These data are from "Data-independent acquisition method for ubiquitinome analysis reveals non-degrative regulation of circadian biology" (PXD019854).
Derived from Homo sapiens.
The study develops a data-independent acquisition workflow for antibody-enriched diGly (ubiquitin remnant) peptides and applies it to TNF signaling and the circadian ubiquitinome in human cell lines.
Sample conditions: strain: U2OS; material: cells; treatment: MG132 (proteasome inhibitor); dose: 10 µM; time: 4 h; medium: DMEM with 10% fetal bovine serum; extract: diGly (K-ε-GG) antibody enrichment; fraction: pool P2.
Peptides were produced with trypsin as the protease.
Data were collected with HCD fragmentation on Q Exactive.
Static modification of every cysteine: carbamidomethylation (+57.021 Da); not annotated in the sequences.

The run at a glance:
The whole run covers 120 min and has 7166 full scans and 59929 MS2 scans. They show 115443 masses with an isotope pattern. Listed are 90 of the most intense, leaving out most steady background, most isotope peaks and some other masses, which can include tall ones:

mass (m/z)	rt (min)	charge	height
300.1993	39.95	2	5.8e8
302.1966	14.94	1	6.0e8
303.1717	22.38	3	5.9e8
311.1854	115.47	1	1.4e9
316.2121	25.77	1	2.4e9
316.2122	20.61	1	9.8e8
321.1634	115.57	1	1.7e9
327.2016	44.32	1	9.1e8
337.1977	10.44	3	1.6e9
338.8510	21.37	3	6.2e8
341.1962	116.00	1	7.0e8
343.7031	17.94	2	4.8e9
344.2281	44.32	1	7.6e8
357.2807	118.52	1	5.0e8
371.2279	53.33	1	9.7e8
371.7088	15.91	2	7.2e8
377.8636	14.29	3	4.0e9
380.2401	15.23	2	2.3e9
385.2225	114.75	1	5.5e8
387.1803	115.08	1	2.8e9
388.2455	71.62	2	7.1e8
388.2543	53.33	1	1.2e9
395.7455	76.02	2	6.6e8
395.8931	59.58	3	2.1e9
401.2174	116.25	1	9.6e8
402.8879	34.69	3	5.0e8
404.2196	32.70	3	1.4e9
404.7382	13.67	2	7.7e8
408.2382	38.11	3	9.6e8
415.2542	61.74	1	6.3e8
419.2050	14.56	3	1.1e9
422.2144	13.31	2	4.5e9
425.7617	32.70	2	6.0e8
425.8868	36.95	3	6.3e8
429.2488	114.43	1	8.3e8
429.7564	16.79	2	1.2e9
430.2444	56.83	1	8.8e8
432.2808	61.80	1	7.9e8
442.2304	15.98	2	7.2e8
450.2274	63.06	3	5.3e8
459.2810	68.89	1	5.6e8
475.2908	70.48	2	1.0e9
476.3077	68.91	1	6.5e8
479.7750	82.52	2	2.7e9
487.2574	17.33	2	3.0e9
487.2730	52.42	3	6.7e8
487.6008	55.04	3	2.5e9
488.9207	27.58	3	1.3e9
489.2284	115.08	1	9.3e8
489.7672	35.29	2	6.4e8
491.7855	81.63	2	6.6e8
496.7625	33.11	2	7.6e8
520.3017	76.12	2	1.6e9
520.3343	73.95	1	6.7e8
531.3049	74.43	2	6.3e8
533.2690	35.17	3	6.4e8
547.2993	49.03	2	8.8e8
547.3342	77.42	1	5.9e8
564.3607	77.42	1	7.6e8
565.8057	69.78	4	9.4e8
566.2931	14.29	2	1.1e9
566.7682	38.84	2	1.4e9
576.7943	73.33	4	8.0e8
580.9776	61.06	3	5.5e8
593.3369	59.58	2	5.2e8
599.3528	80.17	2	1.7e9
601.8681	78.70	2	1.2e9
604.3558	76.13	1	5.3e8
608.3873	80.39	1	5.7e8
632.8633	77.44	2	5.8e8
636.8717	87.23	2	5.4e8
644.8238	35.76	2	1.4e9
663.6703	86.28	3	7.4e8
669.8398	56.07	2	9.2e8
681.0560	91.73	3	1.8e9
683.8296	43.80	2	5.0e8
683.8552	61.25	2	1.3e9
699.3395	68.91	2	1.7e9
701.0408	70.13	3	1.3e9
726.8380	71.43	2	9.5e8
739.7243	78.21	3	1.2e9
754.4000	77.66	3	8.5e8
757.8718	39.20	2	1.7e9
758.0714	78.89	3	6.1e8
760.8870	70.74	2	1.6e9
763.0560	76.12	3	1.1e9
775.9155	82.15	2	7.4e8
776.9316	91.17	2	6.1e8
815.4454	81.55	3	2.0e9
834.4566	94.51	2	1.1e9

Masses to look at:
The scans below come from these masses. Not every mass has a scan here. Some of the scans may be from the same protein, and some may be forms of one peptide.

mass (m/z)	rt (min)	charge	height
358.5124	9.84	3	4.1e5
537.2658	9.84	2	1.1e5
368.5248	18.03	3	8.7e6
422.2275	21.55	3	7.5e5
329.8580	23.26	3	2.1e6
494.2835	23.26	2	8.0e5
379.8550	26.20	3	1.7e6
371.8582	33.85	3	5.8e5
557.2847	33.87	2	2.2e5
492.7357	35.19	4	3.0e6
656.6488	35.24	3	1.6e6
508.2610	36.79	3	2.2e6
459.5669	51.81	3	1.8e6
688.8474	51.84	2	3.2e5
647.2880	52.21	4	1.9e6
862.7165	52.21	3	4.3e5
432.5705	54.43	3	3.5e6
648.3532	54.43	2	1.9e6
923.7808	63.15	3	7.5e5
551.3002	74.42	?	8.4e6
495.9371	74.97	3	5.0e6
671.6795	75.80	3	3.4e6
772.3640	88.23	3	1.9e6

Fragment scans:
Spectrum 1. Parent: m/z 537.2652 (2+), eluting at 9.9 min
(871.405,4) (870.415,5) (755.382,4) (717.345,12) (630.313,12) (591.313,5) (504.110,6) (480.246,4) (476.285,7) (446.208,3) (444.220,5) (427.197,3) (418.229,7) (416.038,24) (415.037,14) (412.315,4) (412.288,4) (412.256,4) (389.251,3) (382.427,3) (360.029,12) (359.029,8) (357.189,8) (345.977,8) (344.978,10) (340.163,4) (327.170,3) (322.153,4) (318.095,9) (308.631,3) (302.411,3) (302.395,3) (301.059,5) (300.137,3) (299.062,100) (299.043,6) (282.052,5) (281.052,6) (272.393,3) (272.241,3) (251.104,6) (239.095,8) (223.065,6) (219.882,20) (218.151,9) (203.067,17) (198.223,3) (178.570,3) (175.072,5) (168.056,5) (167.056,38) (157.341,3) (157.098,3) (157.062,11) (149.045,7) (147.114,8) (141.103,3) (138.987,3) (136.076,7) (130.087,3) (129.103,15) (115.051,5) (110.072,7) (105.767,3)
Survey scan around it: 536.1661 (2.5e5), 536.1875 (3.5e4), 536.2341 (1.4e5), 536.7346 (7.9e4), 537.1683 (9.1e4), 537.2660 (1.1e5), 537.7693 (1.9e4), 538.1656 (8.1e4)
Candidate sequences:
#1 NK[+114.0429]SPDAEAK (0.90)
Source protein: DnaJ homolog subfamily B member 9 (DNAJB9, Q9UBS3)
Ion assignments: y1-H2O = 129.10, y6 = 630.31, y7 = 717.35, y2 = 218.15, b2 = 357.19, y1 = 147.11, y4 = 418.23, b3 = 444.22, b2-NH3 = 340.16, y8++ = 480.25, y1-NH3 = 130.09, b3-NH3 = 427.20

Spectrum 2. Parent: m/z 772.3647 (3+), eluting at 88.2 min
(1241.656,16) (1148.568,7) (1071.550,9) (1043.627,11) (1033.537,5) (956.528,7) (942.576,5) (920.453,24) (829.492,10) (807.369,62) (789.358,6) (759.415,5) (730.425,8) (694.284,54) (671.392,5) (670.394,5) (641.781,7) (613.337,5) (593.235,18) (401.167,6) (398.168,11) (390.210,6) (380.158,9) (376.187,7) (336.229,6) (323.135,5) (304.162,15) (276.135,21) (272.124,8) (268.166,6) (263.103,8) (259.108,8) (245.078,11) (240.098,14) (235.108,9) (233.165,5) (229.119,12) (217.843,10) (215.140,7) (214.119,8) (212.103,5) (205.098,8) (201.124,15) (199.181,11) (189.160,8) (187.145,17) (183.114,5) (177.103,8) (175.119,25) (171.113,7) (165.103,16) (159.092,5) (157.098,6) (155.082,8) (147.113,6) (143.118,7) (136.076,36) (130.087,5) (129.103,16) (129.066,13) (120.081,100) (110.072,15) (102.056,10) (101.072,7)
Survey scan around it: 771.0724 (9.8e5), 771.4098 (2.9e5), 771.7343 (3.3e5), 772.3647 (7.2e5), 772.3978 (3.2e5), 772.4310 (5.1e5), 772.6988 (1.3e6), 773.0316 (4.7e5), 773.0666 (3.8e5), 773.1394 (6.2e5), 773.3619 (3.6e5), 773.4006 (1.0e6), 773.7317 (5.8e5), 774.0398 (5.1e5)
Candidate sequences:
#1 FQNCK[+114.0429]DLFDLILTCEER (0.99)
Source protein: RNA polymerase II subunit A C-terminal domain phosphatase SSU72 (SSU72, Q9NP77)
Ion assignments: imm F = 120.08, y6 = 807.37, y5 = 694.28, y1 = 175.12, y7 = 920.45, b2 = 276.14, y4 = 593.24, int(LT-CO) = 187.15, int(DL-CO) = 201.12, y2 = 304.16, int(DL) = 229.12, imm E = 102.06, int(FD-CO) = 235.11, int(FD) = 263.10, b2-NH3 = 259.11, int(LT) = 215.14, b9++ = 641.78, imm Q = 101.07, int(DLF) = 376.19, y9 = 1148.57, y6-H2O = 789.36, y8 = 1033.54
Probably mixed in: GVDEVTIVNILTNR (2+, m/z 771.93): b2 = 157.10, b3 = 272.12, y3 = 390.21, b4 = 401.17, y6 = 730.43, y7 = 829.49, y8 = 942.58, y9 = 1043.63

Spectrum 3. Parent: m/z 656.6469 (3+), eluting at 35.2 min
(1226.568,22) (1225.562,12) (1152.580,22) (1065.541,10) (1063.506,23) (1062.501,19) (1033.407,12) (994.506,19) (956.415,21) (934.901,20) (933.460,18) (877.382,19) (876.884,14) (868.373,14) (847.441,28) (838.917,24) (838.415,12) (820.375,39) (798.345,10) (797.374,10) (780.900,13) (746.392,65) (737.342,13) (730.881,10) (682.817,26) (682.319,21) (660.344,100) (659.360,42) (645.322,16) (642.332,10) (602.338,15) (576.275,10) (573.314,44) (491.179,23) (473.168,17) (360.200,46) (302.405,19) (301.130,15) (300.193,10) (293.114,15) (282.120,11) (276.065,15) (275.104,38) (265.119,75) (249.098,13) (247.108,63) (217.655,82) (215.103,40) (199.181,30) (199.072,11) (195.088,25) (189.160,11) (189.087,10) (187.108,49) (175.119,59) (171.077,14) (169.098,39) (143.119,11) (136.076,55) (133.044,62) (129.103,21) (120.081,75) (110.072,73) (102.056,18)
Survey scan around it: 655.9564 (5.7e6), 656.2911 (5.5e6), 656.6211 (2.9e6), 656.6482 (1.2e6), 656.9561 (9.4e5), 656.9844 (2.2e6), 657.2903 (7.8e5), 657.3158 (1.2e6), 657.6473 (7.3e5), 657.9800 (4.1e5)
Candidate sequences:
#1 EYDTLGHSAFTSGK[+114.0429]GQR (0.99)
Source protein: DnaJ homolog subfamily B member 9 (DNAJB9, Q9UBS3)
Ion assignments: imm F = 120.08, a2 = 265.12, imm H = 110.07, y6 = 746.39, y1 = 175.12, imm Y = 136.08, y3 = 360.20, y5 = 659.36, b2-H2O = 275.10, y7 = 847.44, int(GH) = 195.09, y15++ M+1 = 838.92, b4-H2O = 491.18, y10 = 1152.58, b9-H2O = 956.42, y8 = 994.51, a1 = 102.06, y11++ = 645.32, b2 = 293.11, y4 = 602.34, int(TS-H2O) = 171.08, y14++ = 780.90, y15++ = 838.42, int(GHS) = 282.12, b7-H2O = 798.35, y9 = 1065.54, int(TS) = 189.09, y5-NH3 = 642.33
Probably mixed in: VDCTQHYELCSGNQVR (3+, m/z 655.96): b2 = 215.10, y5 = 573.31, y6 = 660.34, y7 = 820.38, y8 = 933.46, b8 = 1033.41, y9 = 1062.50, y10 = 1225.56

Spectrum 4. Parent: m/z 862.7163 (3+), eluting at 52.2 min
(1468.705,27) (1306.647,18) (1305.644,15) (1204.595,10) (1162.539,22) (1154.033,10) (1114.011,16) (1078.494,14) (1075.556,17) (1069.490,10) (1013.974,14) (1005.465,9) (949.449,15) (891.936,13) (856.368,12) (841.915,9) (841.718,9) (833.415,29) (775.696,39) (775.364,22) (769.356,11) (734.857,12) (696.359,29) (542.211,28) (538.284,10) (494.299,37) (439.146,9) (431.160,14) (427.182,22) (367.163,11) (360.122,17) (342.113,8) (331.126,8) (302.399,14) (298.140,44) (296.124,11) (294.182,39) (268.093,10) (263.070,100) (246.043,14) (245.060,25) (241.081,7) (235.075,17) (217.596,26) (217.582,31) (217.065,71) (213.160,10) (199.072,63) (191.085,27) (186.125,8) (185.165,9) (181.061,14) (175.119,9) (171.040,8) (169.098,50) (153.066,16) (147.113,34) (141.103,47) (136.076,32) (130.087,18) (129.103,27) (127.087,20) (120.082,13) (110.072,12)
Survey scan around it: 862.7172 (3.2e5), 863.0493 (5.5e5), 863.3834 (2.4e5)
Candidate sequences:
#1 M[+15.9949]DPAEEDTNVYTEK[+114.0429]HSDSLFK (0.99)
Source protein: Syndecan-2 (SDC2, P34741)
Ion assignments: b2 = 263.07, b2-CH4SO = 199.07, int(PA) = 169.10, int(PA-CO) = 141.10, int(PAE) = 298.14, y19+++ M+1 = 775.70, y2 = 294.18, y4 = 494.30, y1 = 147.11, imm Y = 136.08, y7 = 833.42, y6 = 696.36, int(PAEED) = 542.21, y11 = 1468.71, y1-H2O = 129.10, b2-H2O = 245.06, y19+++ = 775.36, y19++ = 1162.54, int(PAEE) = 427.18, y1-NH3 = 130.09, y10 M+1 = 1306.65, y8 = 1075.56, a2 = 235.08, b3 = 360.12, y18++ = 1114.01, y10 = 1305.64, y15++ = 949.45, y17++ = 1078.49, y16++ = 1013.97, b4 = 431.16, imm F = 120.08, y14++ = 891.94, imm H = 110.07, y11++ = 734.86, b4-CH4SO = 367.16, b3-CH4SO = 296.12, y8++ = 538.28, y19-NH3++ = 1154.03, y9 = 1204.60, y17-H2O++ = 1069.49, y16-NH3++ = 1005.47, int(DTN) = 331.13, b3-H2O = 342.11

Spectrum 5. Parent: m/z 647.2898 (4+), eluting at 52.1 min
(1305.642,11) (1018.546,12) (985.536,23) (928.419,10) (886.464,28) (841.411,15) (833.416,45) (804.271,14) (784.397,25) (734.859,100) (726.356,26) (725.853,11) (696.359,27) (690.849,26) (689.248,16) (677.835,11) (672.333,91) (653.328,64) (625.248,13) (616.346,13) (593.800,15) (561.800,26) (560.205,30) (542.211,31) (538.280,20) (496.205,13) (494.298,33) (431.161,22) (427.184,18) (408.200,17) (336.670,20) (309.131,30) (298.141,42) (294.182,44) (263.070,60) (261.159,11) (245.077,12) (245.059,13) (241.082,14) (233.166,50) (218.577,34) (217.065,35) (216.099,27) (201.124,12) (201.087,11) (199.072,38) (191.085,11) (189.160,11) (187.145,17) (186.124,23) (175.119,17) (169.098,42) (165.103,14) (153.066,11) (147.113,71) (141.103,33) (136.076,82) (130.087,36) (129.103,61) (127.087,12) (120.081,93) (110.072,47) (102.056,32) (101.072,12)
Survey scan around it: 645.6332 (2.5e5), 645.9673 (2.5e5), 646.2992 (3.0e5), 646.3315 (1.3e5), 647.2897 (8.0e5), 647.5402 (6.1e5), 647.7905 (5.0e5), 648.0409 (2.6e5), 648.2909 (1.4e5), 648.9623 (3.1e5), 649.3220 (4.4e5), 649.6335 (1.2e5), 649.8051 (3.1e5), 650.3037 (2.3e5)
The same neutral mass as scan 4, in a different charge state and at about the same time. Recurring here: that scan's y1, y2, y4, y6, y7, y8++, y10 and y11++.
Candidate sequences:
#1 M[+15.9949]DPAEEDTNVYTEK[+114.0429]HSDSLFK (0.99)
Source protein: Syndecan-2 (SDC2, P34741)
Ion assignments: y11++ = 734.86, imm F = 120.08, imm Y = 136.08, y1 = 147.11, y10++ = 653.33, y1-H2O = 129.10, b2 = 263.07, int(LF-CO) = 233.17, imm H = 110.07, y7 = 833.42, y2 = 294.18, int(PA) = 169.10, int(PAE) = 298.14, b2-CH4SO = 199.07, y1-NH3 = 130.09, int(PA-CO) = 141.10, y4 = 494.30, imm E = 102.06, int(PAEED) = 542.21, b5 = 560.21, y6 = 696.36, int(TN) = 216.10, y12++ = 784.40, b4 = 431.16, y8++ = 538.28, int(PAEE) = 427.18, b6 = 689.25, y9-H2O++ = 593.80, y13++ = 841.41, b7 = 804.27, b6-CH4SO = 625.25, b5-CH4SO = 496.21, b2-H2O = 245.06, int(ED) = 245.08, int(SL) = 201.12, y10 = 1305.64, int(LF) = 261.16, int(AE) = 201.09, y11-H2O++ = 725.85

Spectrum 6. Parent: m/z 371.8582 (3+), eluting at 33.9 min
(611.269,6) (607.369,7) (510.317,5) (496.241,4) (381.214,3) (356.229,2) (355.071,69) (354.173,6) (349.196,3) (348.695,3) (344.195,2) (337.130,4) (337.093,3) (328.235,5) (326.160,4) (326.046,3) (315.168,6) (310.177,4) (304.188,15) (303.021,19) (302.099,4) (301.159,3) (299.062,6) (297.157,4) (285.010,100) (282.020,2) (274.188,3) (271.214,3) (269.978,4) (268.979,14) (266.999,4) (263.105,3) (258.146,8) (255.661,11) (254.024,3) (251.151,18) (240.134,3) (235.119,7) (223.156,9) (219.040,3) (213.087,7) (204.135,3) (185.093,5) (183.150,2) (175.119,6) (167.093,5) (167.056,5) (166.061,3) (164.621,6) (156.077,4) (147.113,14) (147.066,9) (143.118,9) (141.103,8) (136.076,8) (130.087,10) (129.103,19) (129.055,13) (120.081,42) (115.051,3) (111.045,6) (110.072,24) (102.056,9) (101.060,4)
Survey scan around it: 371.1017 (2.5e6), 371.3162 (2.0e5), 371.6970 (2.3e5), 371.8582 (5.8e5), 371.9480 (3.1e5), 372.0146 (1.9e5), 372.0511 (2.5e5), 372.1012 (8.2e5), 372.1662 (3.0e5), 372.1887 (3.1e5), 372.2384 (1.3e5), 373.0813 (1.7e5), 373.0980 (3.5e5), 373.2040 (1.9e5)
Candidate sequences:
#1 K[+114.0429]IFDDAYK (0.99)
Source protein: Vesicle-fusing ATPase (NSF, P46459)
Ion assignments: imm F = 120.08, y1-H2O = 129.10, y1 = 147.11, y1-NH3 = 130.09, imm Y = 136.08, y5 = 611.27, a2 = 328.24, y2 = 310.18, y4 = 496.24, y3 = 381.21, b2 = 356.23

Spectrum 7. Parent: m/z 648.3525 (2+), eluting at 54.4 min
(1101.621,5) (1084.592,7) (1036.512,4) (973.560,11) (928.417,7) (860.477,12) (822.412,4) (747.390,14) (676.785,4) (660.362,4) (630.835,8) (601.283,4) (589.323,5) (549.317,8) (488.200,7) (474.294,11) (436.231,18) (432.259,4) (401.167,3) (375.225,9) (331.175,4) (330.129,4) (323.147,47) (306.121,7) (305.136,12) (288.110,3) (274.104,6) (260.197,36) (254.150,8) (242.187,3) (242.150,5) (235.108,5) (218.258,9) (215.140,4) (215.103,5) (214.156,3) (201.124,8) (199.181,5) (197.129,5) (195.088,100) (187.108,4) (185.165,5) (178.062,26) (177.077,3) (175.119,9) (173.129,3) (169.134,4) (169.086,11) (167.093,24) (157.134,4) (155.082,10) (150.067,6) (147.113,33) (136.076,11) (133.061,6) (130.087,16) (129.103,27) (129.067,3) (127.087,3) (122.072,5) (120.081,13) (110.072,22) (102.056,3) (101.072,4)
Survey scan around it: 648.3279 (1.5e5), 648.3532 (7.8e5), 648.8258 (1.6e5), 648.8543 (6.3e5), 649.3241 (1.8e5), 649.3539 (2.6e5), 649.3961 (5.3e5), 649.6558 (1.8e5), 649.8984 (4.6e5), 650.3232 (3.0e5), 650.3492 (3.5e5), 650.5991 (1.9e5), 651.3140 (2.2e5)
Candidate sequences:
#1 GHQLLSADVDIK (0.99)
Source protein: Vesicle-fusing ATPase (NSF, P46459)
Ion assignments: b2 = 195.09, b3 = 323.15, y2 = 260.20, y1 = 147.11, y1-H2O = 129.10, a2 = 167.09, imm H = 110.07, b4 = 436.23, y1-NH3 = 130.09, y7 = 747.39, b3-H2O = 305.14, y8 = 860.48, y4 = 474.29, y9 = 973.56, y3 = 375.23, b5 = 549.32, int(LS) = 201.12, b3-NH3 = 306.12, y10-NH3 = 1084.59, int(SAD) = 274.10, y5 = 589.32, int(DV) = 215.10, y10 = 1101.62, int(QL) = 242.15, imm Q = 101.07, y6 = 660.36, int(DVD) = 330.13, b10 = 1036.51, b8 = 822.41, int(DV-CO) = 187.11, int(ADVD) = 401.17, int(LS-CO) = 173.13, y2-H2O = 242.19, b2-H2O = 177.08, int(QL-CO) = 214.16

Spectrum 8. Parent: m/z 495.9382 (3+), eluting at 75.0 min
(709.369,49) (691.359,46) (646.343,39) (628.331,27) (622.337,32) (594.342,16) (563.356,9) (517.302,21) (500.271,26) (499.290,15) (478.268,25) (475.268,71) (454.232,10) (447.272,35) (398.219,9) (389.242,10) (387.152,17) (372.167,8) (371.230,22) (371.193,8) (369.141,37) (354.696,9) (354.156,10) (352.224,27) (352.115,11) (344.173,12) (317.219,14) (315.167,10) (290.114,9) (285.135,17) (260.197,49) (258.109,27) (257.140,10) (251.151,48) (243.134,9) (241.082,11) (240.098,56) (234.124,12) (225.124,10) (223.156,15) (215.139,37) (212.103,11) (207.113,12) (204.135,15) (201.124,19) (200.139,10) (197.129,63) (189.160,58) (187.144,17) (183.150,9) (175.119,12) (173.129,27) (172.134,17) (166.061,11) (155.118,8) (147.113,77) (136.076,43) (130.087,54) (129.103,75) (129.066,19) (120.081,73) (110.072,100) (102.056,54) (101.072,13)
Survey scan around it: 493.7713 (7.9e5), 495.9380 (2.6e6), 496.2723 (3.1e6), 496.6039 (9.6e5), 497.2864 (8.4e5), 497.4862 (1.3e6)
Candidate sequences:
#1 ELLHFSIEQEIK (0.99)
Source protein: Uveal autoantigen with coiled-coil domains and ankyrin repeats (UACA, Q9BZF9)
Ion assignments: imm H = 110.07, y1 = 147.11, y1-H2O = 129.10, imm F = 120.08, b4-H2O = 475.27, int(EQ-H2O) = 240.10, a1 = 102.06, y1-NH3 = 130.09, b6-H2O = 709.37, y2 = 260.20, int(LH) = 251.15, y5 = 646.34, int(EQE-H2O) = 369.14, a2 = 215.14, y10++ = 622.34, int(EQ) = 258.11, y5-H2O = 628.33, int(SI-CO) = 173.13, y4-NH3 = 500.27, y3-H2O = 371.23, y4 = 517.30, int(SI) = 201.12, int(HF) = 285.14, int(EQE) = 387.15, int(LH-CO) = 223.16, y4-H2O = 499.29, imm Q = 101.07, int(HF-CO) = 257.14, b2-H2O = 225.12, int(HFS-H2O) = 354.16, y3 = 389.24, int(LHF) = 398.22, b2 = 243.13, int(HFS) = 372.17, int(IEQ) = 371.19

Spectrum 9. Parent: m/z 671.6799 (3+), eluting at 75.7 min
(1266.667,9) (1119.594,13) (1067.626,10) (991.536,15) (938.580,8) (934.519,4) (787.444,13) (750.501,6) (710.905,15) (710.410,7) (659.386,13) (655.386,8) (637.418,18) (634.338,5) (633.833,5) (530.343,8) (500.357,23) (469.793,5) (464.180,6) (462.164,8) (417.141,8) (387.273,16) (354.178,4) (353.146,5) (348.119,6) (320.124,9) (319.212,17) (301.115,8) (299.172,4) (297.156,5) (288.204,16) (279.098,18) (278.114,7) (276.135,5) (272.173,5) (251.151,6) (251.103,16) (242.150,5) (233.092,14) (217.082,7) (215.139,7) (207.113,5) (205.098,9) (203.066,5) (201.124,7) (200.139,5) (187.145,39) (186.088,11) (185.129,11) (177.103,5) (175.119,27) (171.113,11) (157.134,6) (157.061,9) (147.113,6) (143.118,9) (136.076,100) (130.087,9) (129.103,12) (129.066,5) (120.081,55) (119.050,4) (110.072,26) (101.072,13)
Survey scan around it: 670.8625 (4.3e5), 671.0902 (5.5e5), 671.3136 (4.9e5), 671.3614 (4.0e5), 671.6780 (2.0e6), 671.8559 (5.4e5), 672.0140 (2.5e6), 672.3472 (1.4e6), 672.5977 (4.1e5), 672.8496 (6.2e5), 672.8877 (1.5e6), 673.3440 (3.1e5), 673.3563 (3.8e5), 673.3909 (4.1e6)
Candidate sequences:
#1 YDGQIAVFGAGFQEK[+114.0429]LR (0.99)
Source protein: Ubiquitin-like modifier-activating enzyme 7 (UBA7, P41226)
Ion assignments: imm Y = 136.08, imm F = 120.08, y1 = 175.12, b2 = 279.10, a2 = 251.10, y2 = 288.20, y7 = 991.54, y9 = 1119.59, imm Q = 101.07, y5 = 787.44, y4 = 659.39, int(GQ) = 186.09, int(IA) = 185.13, int(AV) = 171.11, int(FG) = 205.10, int(AV-CO) = 143.12, y10 = 1266.67, y3 = 530.34, int(DGQ) = 301.12, int(IA-CO) = 157.13, b4 = 464.18, int(FG-CO) = 177.10, int(GA) = 129.07, int(QI) = 242.15, int(FQ) = 276.14, y10++ M+1 = 634.34, y10++ = 633.83, int(GQI) = 299.17, y6 = 934.52

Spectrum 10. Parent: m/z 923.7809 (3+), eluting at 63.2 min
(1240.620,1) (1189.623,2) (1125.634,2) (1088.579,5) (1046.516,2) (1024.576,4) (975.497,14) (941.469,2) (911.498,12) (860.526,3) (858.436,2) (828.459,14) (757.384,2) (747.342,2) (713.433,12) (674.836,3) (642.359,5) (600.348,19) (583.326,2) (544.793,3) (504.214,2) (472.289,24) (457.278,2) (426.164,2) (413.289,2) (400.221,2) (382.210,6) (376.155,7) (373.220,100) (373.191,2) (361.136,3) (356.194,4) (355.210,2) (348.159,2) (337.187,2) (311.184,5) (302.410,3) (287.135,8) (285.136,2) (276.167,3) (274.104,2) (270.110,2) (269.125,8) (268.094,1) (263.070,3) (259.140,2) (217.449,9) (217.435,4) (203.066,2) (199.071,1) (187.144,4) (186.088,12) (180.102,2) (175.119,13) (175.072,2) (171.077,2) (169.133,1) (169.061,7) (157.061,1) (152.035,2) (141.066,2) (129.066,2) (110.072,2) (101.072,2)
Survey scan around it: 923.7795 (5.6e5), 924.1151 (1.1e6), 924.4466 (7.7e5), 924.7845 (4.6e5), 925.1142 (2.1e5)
Candidate sequences:
#1 GQTLK[+114.0429]DTTSSSSADSTIM[+15.9949]DIQVPTR (0.99)
Source protein: FXYD domain-containing ion transport regulator 5 (FXYD5, Q96DB9)
Ion assignments: y3 = 373.22, y4 = 472.29, y5 = 600.35, y8 = 975.50, y7 = 828.46, y1 = 175.12, y6 = 713.43, y8-CH4SO = 911.50, b2 = 186.09, b3 = 287.14, b3-H2O = 269.13, b2-NH3 = 169.06, int(IM[+15.9949]D) = 376.16, b4-H2O = 382.21, b5 = 642.36, y9 = 1088.58, y3-NH3 = 356.19, y9-CH4SO = 1024.58, int(M[+15.9949]D) = 263.07, int(SSAD) = 361.14, y9++ = 544.79, y2 = 276.17, b6 = 757.38, int(TLK[+114.0429]) = 457.28, int(SAD) = 274.10, y5-NH3 = 583.33, imm Q = 101.07, y10 = 1189.62, b4 = 400.22, b7 = 858.44, a3 = 259.14, b14++ = 747.34, y3-H2O = 355.21, int(SS) = 175.07, b3-NH3 = 270.11, b9 = 1046.52, int(DS) = 203.07, int(M[+15.9949]DIQ) = 504.21, y10-CH4SO = 1125.63, b8-H2O = 941.47, int(SS-H2O) = 157.06

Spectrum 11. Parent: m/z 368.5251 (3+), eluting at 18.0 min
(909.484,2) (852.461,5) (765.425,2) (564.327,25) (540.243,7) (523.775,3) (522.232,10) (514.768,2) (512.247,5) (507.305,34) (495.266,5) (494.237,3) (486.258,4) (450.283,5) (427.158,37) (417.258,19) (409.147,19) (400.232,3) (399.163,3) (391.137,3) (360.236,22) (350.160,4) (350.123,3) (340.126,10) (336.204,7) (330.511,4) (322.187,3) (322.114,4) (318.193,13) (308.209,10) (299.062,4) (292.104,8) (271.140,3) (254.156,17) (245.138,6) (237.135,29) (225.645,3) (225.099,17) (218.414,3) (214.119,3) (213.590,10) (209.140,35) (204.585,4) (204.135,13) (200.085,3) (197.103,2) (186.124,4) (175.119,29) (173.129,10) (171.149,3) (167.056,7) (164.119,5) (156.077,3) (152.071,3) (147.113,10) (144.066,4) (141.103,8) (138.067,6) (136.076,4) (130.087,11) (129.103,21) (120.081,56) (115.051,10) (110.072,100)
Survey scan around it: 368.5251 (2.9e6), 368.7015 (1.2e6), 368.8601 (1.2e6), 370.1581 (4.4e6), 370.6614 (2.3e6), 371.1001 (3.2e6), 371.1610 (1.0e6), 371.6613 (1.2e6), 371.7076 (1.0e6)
Candidate sequences:
#1 HSDSLFK[+114.0429]R (0.99)
Source protein: Syndecan-2 (SDC2, P34741)
Ion assignments: imm H = 110.07, imm F = 120.08, b4 = 427.16, y1 = 175.12, y3 = 564.33, b4-H2O = 409.15, y2 = 417.26, b2 = 225.10, b3 = 340.13, b5-H2O = 522.23, b5 = 540.24, a5 = 512.25, b3-H2O = 322.11, y2-NH3 = 400.23, a4 = 399.16, a2 = 197.10

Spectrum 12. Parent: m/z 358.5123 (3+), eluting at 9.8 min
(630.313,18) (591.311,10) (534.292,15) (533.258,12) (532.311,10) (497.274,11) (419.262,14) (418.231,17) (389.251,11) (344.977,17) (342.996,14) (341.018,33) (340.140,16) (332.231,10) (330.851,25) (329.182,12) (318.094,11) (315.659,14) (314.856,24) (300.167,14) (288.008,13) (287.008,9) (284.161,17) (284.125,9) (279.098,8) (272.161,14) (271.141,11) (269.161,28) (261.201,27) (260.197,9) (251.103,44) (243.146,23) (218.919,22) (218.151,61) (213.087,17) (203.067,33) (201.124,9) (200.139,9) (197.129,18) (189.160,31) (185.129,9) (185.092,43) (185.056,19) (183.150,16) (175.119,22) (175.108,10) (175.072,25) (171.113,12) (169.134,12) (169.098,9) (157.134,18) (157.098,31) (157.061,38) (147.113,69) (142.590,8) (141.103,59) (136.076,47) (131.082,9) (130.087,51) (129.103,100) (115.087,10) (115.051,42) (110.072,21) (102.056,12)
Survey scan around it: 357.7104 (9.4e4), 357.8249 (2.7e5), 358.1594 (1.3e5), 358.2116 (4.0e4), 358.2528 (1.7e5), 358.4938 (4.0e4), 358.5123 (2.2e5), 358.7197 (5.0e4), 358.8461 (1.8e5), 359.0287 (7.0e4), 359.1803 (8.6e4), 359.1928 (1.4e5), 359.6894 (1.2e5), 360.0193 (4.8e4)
Same neutral mass as scan 1, at another charge and at about the same time. Shared peaks include that scan's y1, y2, y4 and y6.
Candidate sequences:
#1 NK[+114.0429]SPDAEAK (0.99)
Source protein: DnaJ homolog subfamily B member 9 (DNAJB9, Q9UBS3)
Ion assignments: y1-H2O = 129.10, y1 = 147.11, y2 = 218.15, y1-NH3 = 130.09, y6 = 630.31, y4 = 418.23, y6++ = 315.66, imm E = 102.06, y3-H2O = 329.18, y5 = 533.26, b4++ = 271.14, y2-NH3 = 201.12, y2-H2O = 200.14

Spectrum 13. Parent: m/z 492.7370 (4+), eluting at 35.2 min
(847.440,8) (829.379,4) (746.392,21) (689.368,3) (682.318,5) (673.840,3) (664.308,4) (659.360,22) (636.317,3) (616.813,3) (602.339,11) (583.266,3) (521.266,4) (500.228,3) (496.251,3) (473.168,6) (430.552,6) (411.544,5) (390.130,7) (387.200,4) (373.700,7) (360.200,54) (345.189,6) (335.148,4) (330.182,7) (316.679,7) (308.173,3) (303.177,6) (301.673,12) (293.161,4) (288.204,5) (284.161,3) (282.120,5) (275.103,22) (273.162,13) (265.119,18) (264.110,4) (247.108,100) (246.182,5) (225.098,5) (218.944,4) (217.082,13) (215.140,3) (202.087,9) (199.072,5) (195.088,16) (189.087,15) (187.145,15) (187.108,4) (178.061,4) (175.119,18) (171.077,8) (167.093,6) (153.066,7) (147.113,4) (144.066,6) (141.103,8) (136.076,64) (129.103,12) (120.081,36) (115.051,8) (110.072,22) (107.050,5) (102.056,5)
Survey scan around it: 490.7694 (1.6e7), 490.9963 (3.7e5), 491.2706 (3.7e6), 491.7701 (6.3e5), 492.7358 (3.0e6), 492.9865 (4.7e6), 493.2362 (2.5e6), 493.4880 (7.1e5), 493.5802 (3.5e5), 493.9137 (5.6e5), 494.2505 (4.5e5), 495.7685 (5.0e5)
Same neutral mass as scan 3, in a different charge state and at about the same time. Recurring here: scan 3's y1, y3, y4, y5, y6 and y7.
Candidate sequences:
#1 EYDTLGHSAFTSGK[+114.0429]GQR (0.99)
Source protein: DnaJ homolog subfamily B member 9 (DNAJB9, Q9UBS3)
Ion assignments: imm Y = 136.08, y3 = 360.20, imm F = 120.08, b2-H2O = 275.10, y5 = 659.36, imm H = 110.07, y6 = 746.39, y1 = 175.12, a2 = 265.12, int(GH) = 195.09, int(TL-CO) = 187.15, int(TS) = 189.09, int(DT) = 217.08, y4++ = 301.67, y4 = 602.34, y7 = 847.44, int(TS-H2O) = 171.08, y6++ = 373.70, y5++ = 330.18, b3-H2O = 390.13, y11+++ = 430.55, int(GH-CO) = 167.09, y2 = 303.18, a1 = 102.06, int(GHS) = 282.12, int(HS) = 225.10, int(DT-H2O) = 199.07, y4-NH3++ = 293.16, int(SGK[+114.0429]) = 387.20, int(GHS-H2O) = 264.11, y11-H2O++ = 636.32, int(LGH) = 308.17, int(TL) = 215.14, y12++ = 673.84

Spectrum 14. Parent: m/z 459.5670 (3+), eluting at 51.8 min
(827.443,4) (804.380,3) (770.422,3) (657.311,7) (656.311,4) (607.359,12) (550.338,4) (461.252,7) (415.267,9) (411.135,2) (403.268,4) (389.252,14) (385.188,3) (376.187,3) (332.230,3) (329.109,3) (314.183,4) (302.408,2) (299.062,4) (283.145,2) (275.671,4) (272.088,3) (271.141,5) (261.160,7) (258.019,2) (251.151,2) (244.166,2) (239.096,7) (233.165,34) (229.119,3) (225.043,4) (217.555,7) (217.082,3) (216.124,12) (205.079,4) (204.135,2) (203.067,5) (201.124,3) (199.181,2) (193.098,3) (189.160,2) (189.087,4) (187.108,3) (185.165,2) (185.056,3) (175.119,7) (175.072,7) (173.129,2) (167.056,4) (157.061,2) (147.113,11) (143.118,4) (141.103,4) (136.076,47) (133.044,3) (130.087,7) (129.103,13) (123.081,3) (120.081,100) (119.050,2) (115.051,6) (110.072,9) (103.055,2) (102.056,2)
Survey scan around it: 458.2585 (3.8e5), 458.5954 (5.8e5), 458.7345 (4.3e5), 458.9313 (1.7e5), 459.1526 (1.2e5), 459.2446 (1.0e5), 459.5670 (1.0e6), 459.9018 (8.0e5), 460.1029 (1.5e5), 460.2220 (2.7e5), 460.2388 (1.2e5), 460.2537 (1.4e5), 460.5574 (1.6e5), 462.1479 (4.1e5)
Candidate sequences:
#1 FLDSSGYFAK[+114.0429]K (0.99)
Source protein: Vitamin D 25-hydroxylase (CYP2R1, Q6VVX0)
Ion assignments: imm F = 120.08, imm Y = 136.08, a2 = 233.17, y2 = 389.25, y1-H2O = 129.10, y4 = 607.36, y1 = 147.11, b2 = 261.16, int(FAK[+114.0429]) = 461.25, int(SS) = 175.07, y1-NH3 = 130.09, int(DS) = 203.07, int(AK[+114.0429]) = 314.18, y6 = 827.44, int(LD-CO) = 201.12, y5 = 770.42, b3 = 376.19, int(LD) = 229.12, int(DS-H2O) = 185.06, int(SS-H2O) = 157.06

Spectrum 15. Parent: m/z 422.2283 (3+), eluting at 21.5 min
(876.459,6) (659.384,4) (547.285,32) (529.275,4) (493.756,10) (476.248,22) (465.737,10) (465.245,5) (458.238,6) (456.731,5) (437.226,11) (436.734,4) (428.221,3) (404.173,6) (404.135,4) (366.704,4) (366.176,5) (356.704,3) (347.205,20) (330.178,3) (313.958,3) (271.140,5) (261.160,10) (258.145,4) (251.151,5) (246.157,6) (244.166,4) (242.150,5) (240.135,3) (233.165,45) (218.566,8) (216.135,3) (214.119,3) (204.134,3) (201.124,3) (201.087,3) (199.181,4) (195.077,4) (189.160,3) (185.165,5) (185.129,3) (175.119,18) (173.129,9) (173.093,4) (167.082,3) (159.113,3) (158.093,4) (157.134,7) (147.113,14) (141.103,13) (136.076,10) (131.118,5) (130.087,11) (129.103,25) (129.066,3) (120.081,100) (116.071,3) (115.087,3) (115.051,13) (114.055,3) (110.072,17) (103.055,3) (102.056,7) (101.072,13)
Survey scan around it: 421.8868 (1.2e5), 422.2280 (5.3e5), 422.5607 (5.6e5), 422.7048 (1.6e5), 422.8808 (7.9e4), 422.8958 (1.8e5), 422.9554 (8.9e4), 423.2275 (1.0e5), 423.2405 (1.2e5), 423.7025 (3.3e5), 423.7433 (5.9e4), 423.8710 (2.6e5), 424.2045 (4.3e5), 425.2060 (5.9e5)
Candidate sequences:
#1 FLQSK[+114.0429]AETAR (0.99)
Source protein: DNA-directed RNA polymerase III subunit RPC6 (POLR3F, Q9H1D9)
Ion assignments: imm F = 120.08, a2 = 233.17, y5 = 547.29, b4 = 476.25, y3 = 347.21, y1 = 175.12, imm Q = 101.07, b2 = 261.16, y8-H2O++ = 493.76, imm E = 102.06, y2 = 246.16, b4-H2O = 458.24, y7 = 876.46, int(LQ) = 242.15, y1-NH3 = 158.09, y5-H2O = 529.28, int(TA) = 173.09, y3-NH3 = 330.18, int(AE) = 201.09

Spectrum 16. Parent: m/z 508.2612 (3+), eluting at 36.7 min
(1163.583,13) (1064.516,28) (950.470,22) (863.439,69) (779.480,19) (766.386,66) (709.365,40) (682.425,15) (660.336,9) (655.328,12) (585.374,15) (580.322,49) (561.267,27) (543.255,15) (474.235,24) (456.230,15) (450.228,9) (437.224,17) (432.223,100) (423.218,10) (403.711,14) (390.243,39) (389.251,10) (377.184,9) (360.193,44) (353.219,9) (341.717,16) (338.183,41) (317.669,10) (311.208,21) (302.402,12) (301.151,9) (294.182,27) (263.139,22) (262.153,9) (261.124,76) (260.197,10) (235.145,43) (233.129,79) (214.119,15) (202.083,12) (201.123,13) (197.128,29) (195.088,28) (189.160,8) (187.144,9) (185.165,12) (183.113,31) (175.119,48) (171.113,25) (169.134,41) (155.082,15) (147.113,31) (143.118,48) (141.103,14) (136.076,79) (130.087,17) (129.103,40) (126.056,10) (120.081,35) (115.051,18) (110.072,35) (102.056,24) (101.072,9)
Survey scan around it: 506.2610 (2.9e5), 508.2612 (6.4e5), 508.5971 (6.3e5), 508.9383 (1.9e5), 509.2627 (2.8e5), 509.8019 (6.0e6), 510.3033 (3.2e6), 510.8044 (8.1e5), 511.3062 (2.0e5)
Candidate sequences:
#1 VPYVNSPGEK[+114.0429]YR (0.99)
Source protein: Prickle planar cell polarity protein 3 (PRICKLE3, O43900)
Ion assignments: y6++ = 432.22, imm Y = 136.08, int(PY-CO) = 233.13, int(PY) = 261.12, y6 = 863.44, y5 = 766.39, y3 = 580.32, y1 = 175.12, b3 = 360.19, int(YV-CO) = 235.15, y2 = 338.18, a2 = 169.13, y4 = 709.37, b2 = 197.13, y8 = 1064.52, int(PYVNS) = 561.27, int(PYVN) = 474.24, imm E = 102.06, int(YV) = 263.14, y7 = 950.47, int(VN) = 214.12, int(PG) = 155.08, y9 = 1163.58, int(NS) = 202.08, y6-H2O++ = 423.22, int(YVN) = 377.18, int(VNS) = 301.15, b6 = 660.34

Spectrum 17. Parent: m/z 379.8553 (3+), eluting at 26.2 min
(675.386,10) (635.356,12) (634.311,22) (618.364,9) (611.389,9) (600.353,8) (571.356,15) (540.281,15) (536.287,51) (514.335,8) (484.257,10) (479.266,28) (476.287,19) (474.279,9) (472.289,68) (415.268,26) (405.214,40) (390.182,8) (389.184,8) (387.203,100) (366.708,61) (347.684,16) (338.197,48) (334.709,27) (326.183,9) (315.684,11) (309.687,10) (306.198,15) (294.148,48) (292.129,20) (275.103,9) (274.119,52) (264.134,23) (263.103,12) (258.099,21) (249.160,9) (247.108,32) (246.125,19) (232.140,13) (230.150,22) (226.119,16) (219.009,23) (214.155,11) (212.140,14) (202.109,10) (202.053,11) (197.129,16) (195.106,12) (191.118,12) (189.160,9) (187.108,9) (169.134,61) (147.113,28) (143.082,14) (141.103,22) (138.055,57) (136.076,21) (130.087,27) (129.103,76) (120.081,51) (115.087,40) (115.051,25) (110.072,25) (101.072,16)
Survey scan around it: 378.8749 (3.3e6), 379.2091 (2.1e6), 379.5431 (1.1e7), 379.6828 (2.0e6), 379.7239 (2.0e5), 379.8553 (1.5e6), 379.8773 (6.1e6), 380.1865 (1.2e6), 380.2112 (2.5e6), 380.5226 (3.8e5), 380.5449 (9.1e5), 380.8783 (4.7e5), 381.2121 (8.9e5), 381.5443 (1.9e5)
Candidate sequences:
#1 AAFDVCK[+114.0429]GR (0.40)
Source protein: Neuronal pentraxin receptor (NPTXR, O95502), if the peptide is right
Ion assignments: imm F = 120.08, a2 = 115.09, y4 = 634.31, b2 = 143.08, y2 = 232.14, y3 = 474.28

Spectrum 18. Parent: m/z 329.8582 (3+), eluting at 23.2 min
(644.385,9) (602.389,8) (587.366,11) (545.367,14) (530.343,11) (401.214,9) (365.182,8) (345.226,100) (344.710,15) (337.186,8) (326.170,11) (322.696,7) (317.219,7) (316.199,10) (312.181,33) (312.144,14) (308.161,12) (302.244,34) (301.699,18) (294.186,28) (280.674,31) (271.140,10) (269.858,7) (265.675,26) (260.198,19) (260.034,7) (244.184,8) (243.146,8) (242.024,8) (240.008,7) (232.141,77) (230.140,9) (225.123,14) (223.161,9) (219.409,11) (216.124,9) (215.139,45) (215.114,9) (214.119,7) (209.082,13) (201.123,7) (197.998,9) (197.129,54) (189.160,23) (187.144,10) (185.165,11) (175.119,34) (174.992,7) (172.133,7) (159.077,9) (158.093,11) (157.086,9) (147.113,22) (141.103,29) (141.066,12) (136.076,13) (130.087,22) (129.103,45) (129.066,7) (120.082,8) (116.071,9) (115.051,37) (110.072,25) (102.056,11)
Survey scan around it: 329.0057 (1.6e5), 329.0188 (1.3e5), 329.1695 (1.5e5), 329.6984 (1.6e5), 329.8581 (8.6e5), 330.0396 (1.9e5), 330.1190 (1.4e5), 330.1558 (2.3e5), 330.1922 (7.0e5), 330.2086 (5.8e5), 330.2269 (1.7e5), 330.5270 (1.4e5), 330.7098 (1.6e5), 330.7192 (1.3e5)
Candidate sequences:
#1 ELTGK[+114.0429]LGR (0.99)
Source protein: Neuronal pentraxin receptor (NPTXR, O95502)
Ion assignments: y3 = 345.23, y2 = 232.14, a2 = 215.14, y1 = 175.12, y4++ = 294.19, b2-H2O = 225.12, y1-NH3 = 158.09, b3-H2O = 326.17, a1 = 102.06, y4 = 587.37, int(TGK[+114.0429]) = 401.21, y5 = 644.39, y2-NH3 = 215.11, y5++ = 322.70

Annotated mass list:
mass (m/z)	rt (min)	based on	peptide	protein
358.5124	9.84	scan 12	NK[+114.0429]SPDAEAK	DNAJB9
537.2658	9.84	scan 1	NK[+114.0429]SPDAEAK	DNAJB9
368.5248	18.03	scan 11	HSDSLFK[+114.0429]R	SDC2
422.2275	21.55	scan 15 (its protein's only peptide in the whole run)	FLQSK[+114.0429]AETAR	POLR3F (rests on one peptide)
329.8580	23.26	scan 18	ELTGK[+114.0429]LGR	NPTXR
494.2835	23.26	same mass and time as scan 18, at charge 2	ELTGK[+114.0429]LGR	NPTXR
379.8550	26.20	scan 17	AAFDVCK[+114.0429]GR (only a guess)	NPTXR, if the peptide is right
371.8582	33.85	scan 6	K[+114.0429]IFDDAYK	NSF
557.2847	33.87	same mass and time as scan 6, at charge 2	K[+114.0429]IFDDAYK	NSF
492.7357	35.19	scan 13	EYDTLGHSAFTSGK[+114.0429]GQR	DNAJB9
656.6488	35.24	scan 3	EYDTLGHSAFTSGK[+114.0429]GQR	DNAJB9
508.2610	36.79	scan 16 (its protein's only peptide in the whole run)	VPYVNSPGEK[+114.0429]YR	PRICKLE3 (rests on one peptide)
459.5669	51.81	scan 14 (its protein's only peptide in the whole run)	FLDSSGYFAK[+114.0429]K	CYP2R1 (rests on one peptide)
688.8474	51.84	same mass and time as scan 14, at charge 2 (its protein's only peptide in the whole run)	FLDSSGYFAK[+114.0429]K	CYP2R1 (rests on one peptide)
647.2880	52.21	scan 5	M[+15.9949]DPAEEDTNVYTEK[+114.0429]HSDSLFK	SDC2
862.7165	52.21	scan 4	M[+15.9949]DPAEEDTNVYTEK[+114.0429]HSDSLFK	SDC2
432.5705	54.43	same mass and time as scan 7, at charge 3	GHQLLSADVDIK	NSF
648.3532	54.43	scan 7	GHQLLSADVDIK	NSF
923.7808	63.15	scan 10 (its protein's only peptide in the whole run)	GQTLK[+114.0429]DTTSSSSADSTIM[+15.9949]DIQVPTR	FXYD5 (rests on one peptide)
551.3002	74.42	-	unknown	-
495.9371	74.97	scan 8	ELLHFSIEQEIK	UACA
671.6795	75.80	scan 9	YDGQIAVFGAGFQEK[+114.0429]LR	UBA7
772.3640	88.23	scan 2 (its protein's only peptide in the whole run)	FQNCK[+114.0429]DLFDLILTCEER	SSU72 (rests on one peptide)

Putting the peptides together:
- Scans 1, 3, 12 and 13: 2 peptides of DnaJ homolog subfamily B member 9 (DNAJB9, Q9UBS3). These scans cover residues 58-66 and 85-101 of its 223 residues.
- Scans 4, 5 and 11: 2 peptides of Syndecan-2 (SDC2, P34741). These scans cover residues 121-142 of its 201 residues.
- Scans 6 and 7: 2 peptides of Vesicle-fusing ATPase (NSF, P46459). These scans cover residues 416-427 and 587-594 of its 744 residues.